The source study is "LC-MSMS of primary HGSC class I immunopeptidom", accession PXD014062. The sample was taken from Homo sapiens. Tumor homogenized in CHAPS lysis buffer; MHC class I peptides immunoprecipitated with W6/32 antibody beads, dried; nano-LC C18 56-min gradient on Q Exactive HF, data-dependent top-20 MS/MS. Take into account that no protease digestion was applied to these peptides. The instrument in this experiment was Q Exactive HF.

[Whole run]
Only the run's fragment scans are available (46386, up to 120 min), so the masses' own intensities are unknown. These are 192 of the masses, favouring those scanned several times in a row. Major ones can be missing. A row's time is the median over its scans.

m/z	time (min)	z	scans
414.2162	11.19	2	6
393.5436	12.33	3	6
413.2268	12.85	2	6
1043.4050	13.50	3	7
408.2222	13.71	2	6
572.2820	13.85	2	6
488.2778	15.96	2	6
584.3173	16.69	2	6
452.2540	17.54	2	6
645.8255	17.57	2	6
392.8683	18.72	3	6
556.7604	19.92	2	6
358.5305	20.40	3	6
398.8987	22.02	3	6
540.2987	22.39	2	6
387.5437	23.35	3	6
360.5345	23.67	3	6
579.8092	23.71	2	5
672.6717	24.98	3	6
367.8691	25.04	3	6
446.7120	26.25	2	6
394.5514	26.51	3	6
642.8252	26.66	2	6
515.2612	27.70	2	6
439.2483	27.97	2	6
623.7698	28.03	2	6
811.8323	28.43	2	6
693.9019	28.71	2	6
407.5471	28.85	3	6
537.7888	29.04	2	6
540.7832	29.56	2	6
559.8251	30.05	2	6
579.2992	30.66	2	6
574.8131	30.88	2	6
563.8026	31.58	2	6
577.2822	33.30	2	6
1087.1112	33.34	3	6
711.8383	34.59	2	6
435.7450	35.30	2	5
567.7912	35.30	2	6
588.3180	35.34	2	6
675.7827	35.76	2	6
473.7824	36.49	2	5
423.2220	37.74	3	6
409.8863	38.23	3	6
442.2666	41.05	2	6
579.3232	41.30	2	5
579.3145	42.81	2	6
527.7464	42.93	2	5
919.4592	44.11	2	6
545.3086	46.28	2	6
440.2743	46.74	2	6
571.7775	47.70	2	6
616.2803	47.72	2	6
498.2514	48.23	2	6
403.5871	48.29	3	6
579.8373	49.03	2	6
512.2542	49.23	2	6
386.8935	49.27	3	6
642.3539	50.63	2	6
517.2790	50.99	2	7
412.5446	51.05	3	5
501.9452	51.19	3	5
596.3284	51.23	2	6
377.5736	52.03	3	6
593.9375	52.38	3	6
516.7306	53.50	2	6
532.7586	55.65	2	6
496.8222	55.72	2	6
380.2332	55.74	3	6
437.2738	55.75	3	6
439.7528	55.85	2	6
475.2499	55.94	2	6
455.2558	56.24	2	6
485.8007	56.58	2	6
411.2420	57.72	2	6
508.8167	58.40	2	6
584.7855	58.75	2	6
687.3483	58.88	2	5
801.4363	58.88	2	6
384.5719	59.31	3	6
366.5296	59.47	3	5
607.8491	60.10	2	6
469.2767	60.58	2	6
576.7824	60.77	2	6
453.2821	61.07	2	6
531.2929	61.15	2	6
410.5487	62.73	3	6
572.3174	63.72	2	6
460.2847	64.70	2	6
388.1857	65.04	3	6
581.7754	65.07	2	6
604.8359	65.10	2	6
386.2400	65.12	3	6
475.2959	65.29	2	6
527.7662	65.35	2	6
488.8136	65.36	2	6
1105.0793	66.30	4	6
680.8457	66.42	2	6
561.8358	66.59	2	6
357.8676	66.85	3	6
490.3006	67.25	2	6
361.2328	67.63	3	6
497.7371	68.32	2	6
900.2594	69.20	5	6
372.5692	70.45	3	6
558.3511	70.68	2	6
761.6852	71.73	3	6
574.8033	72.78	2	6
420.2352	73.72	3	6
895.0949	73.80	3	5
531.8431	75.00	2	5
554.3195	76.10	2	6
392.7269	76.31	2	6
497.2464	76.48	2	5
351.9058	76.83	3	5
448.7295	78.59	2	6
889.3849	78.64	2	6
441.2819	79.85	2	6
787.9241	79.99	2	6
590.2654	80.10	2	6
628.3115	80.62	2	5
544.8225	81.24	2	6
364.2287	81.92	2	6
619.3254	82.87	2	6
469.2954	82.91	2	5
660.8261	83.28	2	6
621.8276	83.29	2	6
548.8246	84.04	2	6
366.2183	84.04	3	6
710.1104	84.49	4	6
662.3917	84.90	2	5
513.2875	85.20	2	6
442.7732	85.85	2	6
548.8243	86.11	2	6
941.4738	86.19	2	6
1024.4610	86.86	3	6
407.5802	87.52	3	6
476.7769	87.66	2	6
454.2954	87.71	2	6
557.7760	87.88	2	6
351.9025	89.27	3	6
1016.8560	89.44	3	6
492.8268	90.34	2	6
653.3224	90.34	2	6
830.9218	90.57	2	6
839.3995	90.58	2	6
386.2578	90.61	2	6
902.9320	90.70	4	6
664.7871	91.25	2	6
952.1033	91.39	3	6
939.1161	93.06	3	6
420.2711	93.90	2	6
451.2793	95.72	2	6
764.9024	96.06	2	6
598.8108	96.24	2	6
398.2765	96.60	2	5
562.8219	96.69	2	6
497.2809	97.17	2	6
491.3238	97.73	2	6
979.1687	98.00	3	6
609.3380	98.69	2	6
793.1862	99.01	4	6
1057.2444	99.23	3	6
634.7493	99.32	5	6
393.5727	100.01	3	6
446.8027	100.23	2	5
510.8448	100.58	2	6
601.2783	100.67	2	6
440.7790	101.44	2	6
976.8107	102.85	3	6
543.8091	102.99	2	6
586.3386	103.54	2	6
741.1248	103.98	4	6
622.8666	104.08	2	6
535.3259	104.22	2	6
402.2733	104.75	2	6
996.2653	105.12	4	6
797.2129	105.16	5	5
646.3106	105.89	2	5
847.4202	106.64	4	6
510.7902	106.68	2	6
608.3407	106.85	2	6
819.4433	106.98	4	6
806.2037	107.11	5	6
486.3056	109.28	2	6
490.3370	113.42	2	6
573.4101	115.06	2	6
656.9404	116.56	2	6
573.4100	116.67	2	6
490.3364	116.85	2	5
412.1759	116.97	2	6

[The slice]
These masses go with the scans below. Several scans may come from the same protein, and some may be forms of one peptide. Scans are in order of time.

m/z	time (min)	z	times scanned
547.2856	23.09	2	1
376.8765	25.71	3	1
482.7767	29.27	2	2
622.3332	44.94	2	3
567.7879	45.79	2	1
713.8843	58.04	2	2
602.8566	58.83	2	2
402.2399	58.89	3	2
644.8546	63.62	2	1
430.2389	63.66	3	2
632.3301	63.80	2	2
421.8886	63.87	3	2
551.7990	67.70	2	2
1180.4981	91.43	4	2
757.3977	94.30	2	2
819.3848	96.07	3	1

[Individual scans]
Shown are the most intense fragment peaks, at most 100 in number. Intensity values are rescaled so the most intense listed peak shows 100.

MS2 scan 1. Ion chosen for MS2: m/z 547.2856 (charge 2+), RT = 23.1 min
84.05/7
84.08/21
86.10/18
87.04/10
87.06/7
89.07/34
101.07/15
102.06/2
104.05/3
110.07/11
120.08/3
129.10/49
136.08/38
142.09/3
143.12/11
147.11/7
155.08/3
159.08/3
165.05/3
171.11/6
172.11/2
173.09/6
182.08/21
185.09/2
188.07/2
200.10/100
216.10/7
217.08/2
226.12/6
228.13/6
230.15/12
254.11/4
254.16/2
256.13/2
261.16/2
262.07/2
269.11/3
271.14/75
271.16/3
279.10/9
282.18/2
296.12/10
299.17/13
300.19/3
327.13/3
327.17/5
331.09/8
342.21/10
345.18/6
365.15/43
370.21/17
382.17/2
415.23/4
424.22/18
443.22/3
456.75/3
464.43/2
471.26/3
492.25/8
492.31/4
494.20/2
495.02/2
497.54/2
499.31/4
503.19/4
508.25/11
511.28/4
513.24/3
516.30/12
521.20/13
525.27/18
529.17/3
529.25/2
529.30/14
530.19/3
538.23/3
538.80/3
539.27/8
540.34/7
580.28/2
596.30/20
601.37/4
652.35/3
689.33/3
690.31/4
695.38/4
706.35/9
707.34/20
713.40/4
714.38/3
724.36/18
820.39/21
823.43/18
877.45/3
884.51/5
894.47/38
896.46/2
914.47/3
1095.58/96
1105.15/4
Fragment ions:
- 84.05: Q-NH3 immonium
- 84.08: K-NH3 immonium
- 87.06: N immonium
- 101.07: Q immonium
- 136.08: Y immonium
- 143.12: int(AV-CO)
- 155.08: int(AT-H2O)
- 171.11: int(AV)
- 172.11: a2
- 173.09: int(AT)
- 182.08: y1
- 200.10: b2
- 228.13: int(VQ)
- 230.15: int(TK)
- 254.11: b3-NH3
- 271.14: b3
- 279.10: y2-NH3
- 296.12: y2
- 299.17: int(QAV)
- 342.21: a4
- 370.21: b4
- 415.23: int(ATKN)
- 424.22: y3
- 508.25: y4-NH3
- 525.27: y4
- 596.30: y5
- 652.35: b7-H2O
- 706.35: y6-H2O
- 707.34: y6-NH3
- 724.36: y6
- 823.43: y7
- 894.47: y8
Top candidate: AQAVQATKNY, probability 0.99
From: Dehydrodolichyl diphosphate synthase complex subunit DHDDS (DHDDS, Q86SQ9)

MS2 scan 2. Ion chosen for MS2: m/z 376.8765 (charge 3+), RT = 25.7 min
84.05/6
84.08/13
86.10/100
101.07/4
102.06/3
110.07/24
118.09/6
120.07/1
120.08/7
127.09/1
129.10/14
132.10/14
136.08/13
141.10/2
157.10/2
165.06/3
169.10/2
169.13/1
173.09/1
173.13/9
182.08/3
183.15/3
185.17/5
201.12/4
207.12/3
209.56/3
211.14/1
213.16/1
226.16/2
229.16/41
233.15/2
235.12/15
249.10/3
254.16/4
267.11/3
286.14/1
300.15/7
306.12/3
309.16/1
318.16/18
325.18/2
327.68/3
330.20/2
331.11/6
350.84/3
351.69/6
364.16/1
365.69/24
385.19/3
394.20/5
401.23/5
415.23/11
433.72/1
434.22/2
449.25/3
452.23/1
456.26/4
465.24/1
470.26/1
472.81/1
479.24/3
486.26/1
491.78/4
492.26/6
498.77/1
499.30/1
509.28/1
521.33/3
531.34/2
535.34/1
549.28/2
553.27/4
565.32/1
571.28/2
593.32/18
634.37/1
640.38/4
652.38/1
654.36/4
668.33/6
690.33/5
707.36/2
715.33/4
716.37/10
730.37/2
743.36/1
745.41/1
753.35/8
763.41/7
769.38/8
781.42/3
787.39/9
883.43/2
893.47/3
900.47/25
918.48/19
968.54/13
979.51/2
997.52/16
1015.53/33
Fragment ions:
- 84.05: E-H2O immonium
- 84.08: K-NH3 immonium
- 86.10: L/I immonium
- 102.06: E immonium
- 110.07: H immonium
- 132.10: y1
- 183.15: a2
- 207.12: int(PH-CO)
- 211.14: b2
- 229.16: y2
- 235.12: int(PH)
- 249.10: int(HE-H2O)
- 267.11: int(HE)
- 330.20: y3
- 364.16: int(PHE)
- 449.25: y4-H2O
- 452.23: int(HEGK)
- 549.28: int(PHEGK)
- 634.37: y6-H2O
- 652.38: y6
- 763.41: y7-H2O
- 781.42: y7
- 883.43: b8-NH3
- 900.47: b8
- 918.48: y8
- 979.51: b9-H2O
- 997.52: b9
- 1015.53: y9
Top candidate: IPHEGKHTPL, probability 0.99
From: Constitutive coactivator of PPAR-gamma-like protein 1 (FAM120A, Q9NZB2) (or a close relative)

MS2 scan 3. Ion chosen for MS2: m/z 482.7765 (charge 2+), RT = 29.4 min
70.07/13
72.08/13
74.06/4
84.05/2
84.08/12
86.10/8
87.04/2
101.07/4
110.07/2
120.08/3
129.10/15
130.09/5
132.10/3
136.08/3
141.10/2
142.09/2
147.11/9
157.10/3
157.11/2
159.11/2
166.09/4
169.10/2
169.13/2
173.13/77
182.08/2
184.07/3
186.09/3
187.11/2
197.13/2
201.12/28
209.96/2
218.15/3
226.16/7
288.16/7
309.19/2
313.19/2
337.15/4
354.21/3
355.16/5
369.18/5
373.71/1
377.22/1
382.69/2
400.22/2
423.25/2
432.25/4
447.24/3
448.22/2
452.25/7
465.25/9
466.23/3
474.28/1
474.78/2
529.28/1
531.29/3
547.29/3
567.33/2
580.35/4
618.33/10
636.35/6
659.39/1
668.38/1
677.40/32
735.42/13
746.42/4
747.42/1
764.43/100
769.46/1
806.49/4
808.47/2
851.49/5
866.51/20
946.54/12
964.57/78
Fragment ions:
- 70.07: P immonium
- 72.08: V immonium
- 74.06: a1
- 84.08: K-NH3 immonium
- 120.08: F immonium
- 129.10: y1-H2O
- 130.09: y1-NH3
- 147.11: y1
- 159.11: int(VS-CO)
- 169.10: int(VS-H2O)
- 173.13: a2
- 187.11: int(VS)
- 201.12: b2
- 218.15: y2
- 226.16: int(PK)
- 288.16: b3
- 313.19: int(SPK)
- 373.71: y7-H2O++
- 400.22: int(SPKS)
- 423.25: y8-H2O++
- 432.25: y8++
- 452.25: y4
- 531.29: int(PKSFA)
- 580.35: y5
- 659.39: y6-H2O
- 677.40: y6
- 746.42: y7-H2O
- 764.43: y7
Top candidate: TVSPKSFAK, probability 0.99
From: Sperm flagellar protein 2 (SPEF2, Q9C093)

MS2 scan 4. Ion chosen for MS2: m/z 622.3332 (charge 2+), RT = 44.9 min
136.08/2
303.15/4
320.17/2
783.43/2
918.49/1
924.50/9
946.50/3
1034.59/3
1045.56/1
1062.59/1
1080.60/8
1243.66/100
Fragment ions:
- 136.08: Y immonium
- 303.15: b2-NH3
- 320.17: b2
- 783.43: b6-NH3
- 924.50: y7
- 946.50: b7-NH3
- 1034.59: a8
- 1045.56: b8-NH3
- 1062.59: b8
- 1080.60: y8
- 1243.66: parent
Top candidate: YRPVRQYVY, probability 0.90
From: Constitutive coactivator of PPAR-gamma-like protein 1 (FAM120A, Q9NZB2)

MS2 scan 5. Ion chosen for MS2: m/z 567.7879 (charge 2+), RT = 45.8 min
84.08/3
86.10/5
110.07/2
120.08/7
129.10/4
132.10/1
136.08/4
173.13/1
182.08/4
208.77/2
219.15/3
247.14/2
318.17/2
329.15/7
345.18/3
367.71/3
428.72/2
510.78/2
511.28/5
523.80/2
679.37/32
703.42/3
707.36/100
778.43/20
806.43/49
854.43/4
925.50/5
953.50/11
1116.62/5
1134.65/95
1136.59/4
Fragment ions:
- 110.07: H immonium
- 120.08: F immonium
- 136.08: Y immonium
- 182.08: y1
- 219.15: int(VF-CO)
- 247.14: int(VF)
- 329.15: y2
- 345.18: b6-H2O++
- 679.37: a6
- 707.36: b6
- 778.43: a7
- 806.43: b7
- 925.50: a8
- 953.50: b8
Top candidate: TQRSPHVFY, probability 0.90
From: Ubiquitin carboxyl-terminal hydrolase 9X (USP9X, Q93008)

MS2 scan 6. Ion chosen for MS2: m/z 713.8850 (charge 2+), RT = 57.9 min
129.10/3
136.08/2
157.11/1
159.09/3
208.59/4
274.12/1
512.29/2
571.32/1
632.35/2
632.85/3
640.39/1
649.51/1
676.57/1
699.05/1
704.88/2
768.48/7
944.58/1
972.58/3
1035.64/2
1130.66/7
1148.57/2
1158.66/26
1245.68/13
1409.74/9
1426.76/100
Fragment ions:
- 136.08: Y immonium
- 159.09: W immonium
- 512.29: b4
- 571.32: b9-NH3++
- 640.39: b5
- 704.88: parent-H2O++
- 768.48: b6
- 944.58: a8
- 972.58: b8
- 1130.66: a9
- 1158.66: b9
- 1245.68: b10
- 1426.76: parent
Top candidate: RQINKKGFWSY, probability 0.99
From: Torsin-1A-interacting protein 2 (TOR1AIP2, Q8NFQ8)

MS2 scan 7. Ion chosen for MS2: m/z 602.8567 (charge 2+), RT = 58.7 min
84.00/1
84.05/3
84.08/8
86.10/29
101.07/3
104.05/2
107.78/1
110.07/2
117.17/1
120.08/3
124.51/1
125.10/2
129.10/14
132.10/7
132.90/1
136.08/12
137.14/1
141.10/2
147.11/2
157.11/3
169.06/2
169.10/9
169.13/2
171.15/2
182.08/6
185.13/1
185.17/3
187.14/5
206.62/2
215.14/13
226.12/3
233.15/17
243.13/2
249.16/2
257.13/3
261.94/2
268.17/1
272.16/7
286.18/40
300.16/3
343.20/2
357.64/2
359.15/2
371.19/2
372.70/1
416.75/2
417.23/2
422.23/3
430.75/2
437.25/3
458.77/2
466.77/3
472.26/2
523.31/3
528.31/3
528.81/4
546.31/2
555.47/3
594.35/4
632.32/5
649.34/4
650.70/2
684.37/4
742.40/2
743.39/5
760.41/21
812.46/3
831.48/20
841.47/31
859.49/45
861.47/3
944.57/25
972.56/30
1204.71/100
Fragment ions:
- 84.08: K-NH3 immonium
- 86.10: L/I immonium
- 132.10: y1
- 136.08: Y immonium
- 215.14: y2-H2O
- 233.15: y2
- 417.23: b3
- 528.31: b9-H2O++
- 632.32: b5
- 742.40: b6-H2O
- 743.39: b6-NH3
- 760.41: b6
- 831.48: a7
- 841.47: b7-H2O
- 859.49: b7
- 944.57: a8
- 972.56: b8
- 1204.71: parent
Top candidate: RPYTNKVITL, probability 0.99
From: Cyclin-dependent kinase 12 (CDK12, Q9NYV4) (or a close relative)

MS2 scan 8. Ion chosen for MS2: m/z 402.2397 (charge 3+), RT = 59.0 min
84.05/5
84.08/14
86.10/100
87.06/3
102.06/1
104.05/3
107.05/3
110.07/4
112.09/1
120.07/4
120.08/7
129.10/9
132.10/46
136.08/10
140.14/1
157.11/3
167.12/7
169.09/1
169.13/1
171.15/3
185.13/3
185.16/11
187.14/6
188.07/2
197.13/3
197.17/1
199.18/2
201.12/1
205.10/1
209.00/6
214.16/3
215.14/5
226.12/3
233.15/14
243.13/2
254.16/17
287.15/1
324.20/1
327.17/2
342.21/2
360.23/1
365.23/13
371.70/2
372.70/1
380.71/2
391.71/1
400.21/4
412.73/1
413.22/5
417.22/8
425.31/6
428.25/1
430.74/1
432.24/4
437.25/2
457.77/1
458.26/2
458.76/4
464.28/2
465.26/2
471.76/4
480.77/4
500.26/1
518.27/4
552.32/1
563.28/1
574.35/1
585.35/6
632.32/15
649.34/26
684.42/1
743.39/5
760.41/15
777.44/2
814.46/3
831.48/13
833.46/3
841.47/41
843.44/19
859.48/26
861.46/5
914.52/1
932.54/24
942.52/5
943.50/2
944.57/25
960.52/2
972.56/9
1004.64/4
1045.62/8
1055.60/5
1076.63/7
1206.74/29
The same neutral mass as scan 7, in a different charge state and at about the same time. The peaks in common include that scan's b3, b5, b6, b7, b8, y1 and y2.
Fragment ions:
- 84.08: K-NH3 immonium
- 86.10: L/I immonium
- 87.06: N immonium
- 112.09: R-NH3 immonium
- 132.10: y1
- 136.08: Y immonium
- 215.14: y2-H2O
- 233.15: y2
- 254.16: b2
- 342.21: int(NKV)
- 371.70: b6-H2O++
- 380.71: b6++
- 417.22: b3
- 500.26: b4-H2O
- 518.27: b4
- 632.32: b5
- 743.39: b6-NH3
- 760.41: b6
- 831.48: a7
- 841.47: b7-H2O
- 859.48: b7
- 944.57: a8
- 972.56: b8
- 1055.60: b9-H2O
Top candidate: RPYTNKVITL, probability 0.99
From: Cyclin-dependent kinase 12 (CDK12, Q9NYV4) (or a close relative)

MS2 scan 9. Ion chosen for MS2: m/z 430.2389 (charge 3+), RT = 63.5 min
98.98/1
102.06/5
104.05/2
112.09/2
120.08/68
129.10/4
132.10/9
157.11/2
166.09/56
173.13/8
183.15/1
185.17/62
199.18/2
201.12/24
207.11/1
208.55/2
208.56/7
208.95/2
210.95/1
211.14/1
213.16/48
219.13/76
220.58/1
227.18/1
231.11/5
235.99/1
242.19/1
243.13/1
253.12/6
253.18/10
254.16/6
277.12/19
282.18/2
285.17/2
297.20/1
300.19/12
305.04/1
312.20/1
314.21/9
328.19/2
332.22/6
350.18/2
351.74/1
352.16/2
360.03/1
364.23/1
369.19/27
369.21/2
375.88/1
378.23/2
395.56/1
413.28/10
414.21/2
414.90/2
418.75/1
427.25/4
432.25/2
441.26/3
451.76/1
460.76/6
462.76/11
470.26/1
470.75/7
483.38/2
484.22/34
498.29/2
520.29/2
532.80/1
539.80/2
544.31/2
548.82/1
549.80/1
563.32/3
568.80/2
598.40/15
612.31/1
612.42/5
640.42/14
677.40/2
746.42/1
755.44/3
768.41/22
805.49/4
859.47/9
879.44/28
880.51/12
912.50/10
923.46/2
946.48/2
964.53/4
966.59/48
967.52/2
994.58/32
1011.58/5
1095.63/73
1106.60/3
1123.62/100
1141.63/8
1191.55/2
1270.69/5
Fragment ions:
- 102.06: E immonium
- 112.09: R-NH3 immonium
- 120.08: F immonium
- 166.09: y1
- 254.16: b2
- 277.12: y2-H2O
- 352.16: b3-NH3
- 369.19: b3
- 432.25: b7-H2O++
- 441.26: b7++
- 451.76: y7-H2O++
- 460.76: y7++
- 484.22: b4
- 612.31: b5
- 677.40: y5
- 768.41: b6
- 805.49: y6
- 966.59: a8
- 994.58: b8
- 1095.63: a9
- 1106.60: b9-NH3
- 1123.62: b9
Top candidate: RPDDKRILEF, probability 0.99
From: Protein O-GlcNAcase (OGA, O60502)

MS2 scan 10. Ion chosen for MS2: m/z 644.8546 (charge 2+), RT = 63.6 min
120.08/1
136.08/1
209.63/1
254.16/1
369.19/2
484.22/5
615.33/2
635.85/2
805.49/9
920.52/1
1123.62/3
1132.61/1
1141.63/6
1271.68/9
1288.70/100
The same neutral mass as scan 9, at another charge and at about the same time. Shared peaks include scan 9's b2, b3, b4, b9 and y6.
Fragment ions:
- 120.08: F immonium
- 254.16: b2
- 369.19: b3
- 484.22: b4
- 635.85: parent-H2O++
- 805.49: y6
- 920.52: y7
- 1123.62: b9
- 1132.61: y9
- 1288.70: parent
Top candidate: RPDDKRILEF, probability 0.99
From: Protein O-GlcNAcase (OGA, O60502)

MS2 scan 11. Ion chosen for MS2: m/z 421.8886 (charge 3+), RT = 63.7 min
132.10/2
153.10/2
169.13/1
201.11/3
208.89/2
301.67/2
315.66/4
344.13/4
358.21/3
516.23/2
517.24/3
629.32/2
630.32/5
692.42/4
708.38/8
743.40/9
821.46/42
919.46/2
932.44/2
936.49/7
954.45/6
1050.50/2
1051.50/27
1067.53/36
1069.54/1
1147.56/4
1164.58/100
Fragment ions:
- 132.10: y1
- 169.13: a2
- 344.13: int(PMD)
- 692.42: y5
- 821.46: y6
- 919.46: y7-NH3
- 936.49: y7
- 1050.50: y8-NH3
- 1067.53: y8
- 1147.56: y9-NH3
- 1164.58: y9
Top candidate: VPMDERFRTL, probability 0.99
From: Tyrosine-protein phosphatase non-receptor type 14 (PTPN14, Q15678)

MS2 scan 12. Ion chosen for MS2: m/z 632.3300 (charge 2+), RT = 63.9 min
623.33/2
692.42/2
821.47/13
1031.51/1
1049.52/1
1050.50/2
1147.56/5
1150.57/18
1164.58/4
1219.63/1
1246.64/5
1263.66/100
Same neutral mass as scan 11, in a different charge state and at about the same time. The peaks in common include scan 11's y5, y6 and y9.
Fragment ions:
- 623.33: parent-H2O++
- 692.42: y5
- 821.47: y6
- 1031.51: b8
- 1049.52: y8-H2O
- 1050.50: y8-NH3
- 1147.56: y9-NH3
- 1164.58: y9
- 1263.66: parent
Top candidate: VPMDERFRTL, probability 0.90
From: Tyrosine-protein phosphatase non-receptor type 14 (PTPN14, Q15678)

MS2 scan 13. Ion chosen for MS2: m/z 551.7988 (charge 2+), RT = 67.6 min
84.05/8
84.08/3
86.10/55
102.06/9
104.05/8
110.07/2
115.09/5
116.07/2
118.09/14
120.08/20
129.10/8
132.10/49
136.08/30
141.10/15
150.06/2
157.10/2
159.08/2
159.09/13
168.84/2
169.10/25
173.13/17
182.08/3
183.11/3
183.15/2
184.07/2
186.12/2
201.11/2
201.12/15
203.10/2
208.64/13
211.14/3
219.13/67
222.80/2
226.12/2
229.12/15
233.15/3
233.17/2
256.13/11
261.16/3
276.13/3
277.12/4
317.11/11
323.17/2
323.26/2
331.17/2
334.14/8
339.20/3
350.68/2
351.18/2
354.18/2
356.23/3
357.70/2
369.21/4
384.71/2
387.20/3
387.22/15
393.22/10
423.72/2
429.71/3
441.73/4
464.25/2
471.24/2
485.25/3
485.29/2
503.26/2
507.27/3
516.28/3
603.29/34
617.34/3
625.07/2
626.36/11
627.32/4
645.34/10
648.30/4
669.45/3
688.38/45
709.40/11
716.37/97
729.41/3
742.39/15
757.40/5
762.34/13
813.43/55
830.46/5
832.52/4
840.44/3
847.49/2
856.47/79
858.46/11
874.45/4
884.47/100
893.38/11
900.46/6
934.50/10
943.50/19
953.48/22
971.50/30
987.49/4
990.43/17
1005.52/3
Fragment ions:
- 86.10: L/I immonium
- 132.10: y1
- 136.08: Y immonium
- 141.10: a2
- 159.08: int(AS)
- 169.10: b2
- 183.15: int(LP-CO)
- 201.12: y2-H2O
- 211.14: int(LP)
- 219.13: y2
- 229.12: int(DL)
- 256.13: int(PAS)
- 369.21: y4-H2O
- 387.22: y4
- 507.27: y9-H2O++
- 516.28: y9++
- 603.29: b5
- 645.34: int(PYRDL)
- 688.38: a6
- 716.37: b6
- 742.39: int(PYRDLP)
- 813.43: b7
- 856.47: a8
- 884.47: b8
- 934.50: y8
- 943.50: a9
- 953.48: b9-H2O
- 971.50: b9
Top candidate: APYRDLPASL, probability 0.99
From: Atrophin-1 (ATN1, P54259)

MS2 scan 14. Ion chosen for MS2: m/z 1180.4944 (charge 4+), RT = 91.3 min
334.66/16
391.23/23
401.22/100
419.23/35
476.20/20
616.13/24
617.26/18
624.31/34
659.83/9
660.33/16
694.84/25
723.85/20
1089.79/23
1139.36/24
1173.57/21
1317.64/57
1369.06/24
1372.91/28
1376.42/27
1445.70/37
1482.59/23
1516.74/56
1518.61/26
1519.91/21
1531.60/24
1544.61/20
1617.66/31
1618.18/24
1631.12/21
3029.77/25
Fragment ions: -
Top candidate: unknown

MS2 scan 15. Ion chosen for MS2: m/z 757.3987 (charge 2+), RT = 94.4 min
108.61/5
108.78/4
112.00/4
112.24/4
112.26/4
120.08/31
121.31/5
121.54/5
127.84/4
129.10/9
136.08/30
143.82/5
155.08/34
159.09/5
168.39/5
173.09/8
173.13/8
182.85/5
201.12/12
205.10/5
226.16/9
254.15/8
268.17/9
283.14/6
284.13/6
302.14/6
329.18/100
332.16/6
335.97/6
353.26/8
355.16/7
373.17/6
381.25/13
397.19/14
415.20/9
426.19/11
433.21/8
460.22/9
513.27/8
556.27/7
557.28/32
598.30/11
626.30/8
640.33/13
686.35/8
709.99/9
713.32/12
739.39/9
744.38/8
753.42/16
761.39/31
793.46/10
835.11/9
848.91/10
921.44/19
Fragment ions:
- 120.08: F immonium
- 155.08: b2-H2O
- 173.09: b2
- 254.15: int(PGV)
- 268.17: int(PGL)
- 284.13: b3-H2O
- 302.14: b3
- 329.18: y4
- 332.16: int(PSF)
- 355.16: b4-H2O
- 373.17: b4
- 381.25: int(PGLI)
- 433.21: int(PSFT)
- 640.33: b7
- 753.42: b8
- 761.39: y8
Top candidate: ATEAPGLIPSFTPGVG, probability 0.90
From: Ubiquilin-2 (UBQLN2, Q9UHD9)

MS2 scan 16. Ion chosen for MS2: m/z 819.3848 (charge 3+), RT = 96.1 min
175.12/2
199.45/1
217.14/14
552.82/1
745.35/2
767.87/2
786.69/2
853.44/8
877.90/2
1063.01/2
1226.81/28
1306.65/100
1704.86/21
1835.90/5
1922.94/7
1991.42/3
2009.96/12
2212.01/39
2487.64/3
Fragment ions:
- 175.12: y1
- 217.14: a2
- 767.87: y13++
- 1063.01: y19++
- 1306.65: y11
- 1704.86: y15
- 1835.90: y16
- 1922.94: y17
- 2009.96: y18
- 2212.01: y20
Top candidate: MLSDSSMGLLDPSVEETFRADR, probability 0.90
From: CREB-regulated transcription coactivator 3 (CRTC3, Q6UUV7)

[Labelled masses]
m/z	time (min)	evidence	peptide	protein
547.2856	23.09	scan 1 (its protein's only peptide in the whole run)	AQAVQATKNY	DHDDS (rests on one peptide)
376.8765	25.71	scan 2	IPHEGKHTPL	FAM120A (or a close relative)
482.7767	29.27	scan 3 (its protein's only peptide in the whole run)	TVSPKSFAK	SPEF2 (rests on one peptide)
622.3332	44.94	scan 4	YRPVRQYVY	FAM120A
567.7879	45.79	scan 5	TQRSPHVFY	USP9X
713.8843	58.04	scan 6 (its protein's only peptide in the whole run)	RQINKKGFWSY	TOR1AIP2 (rests on one peptide)
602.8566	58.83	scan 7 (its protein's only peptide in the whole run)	RPYTNKVITL	CDK12 (or a close relative) (rests on one peptide)
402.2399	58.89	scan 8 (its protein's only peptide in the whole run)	RPYTNKVITL	CDK12 (or a close relative) (rests on one peptide)
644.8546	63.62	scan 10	RPDDKRILEF	OGA
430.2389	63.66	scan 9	RPDDKRILEF	OGA
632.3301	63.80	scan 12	VPMDERFRTL	PTPN14
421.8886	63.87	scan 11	VPMDERFRTL	PTPN14
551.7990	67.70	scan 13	APYRDLPASL	ATN1
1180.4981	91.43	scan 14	unknown	-
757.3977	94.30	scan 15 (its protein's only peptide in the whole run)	ATEAPGLIPSFTPGVG	UBQLN2 (rests on one peptide)
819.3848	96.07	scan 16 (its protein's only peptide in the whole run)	MLSDSSMGLLDPSVEETFRADR	CRTC3 (rests on one peptide)

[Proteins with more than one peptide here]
- Scans 2 and 4: 2 peptides of Constitutive coactivator of PPAR-gamma-like protein 1 (FAM120A, Q9NZB2). These scans cover residues 421-430 and 602-610 of its 1118 residues. 1 of the peptides could also come from a close relative.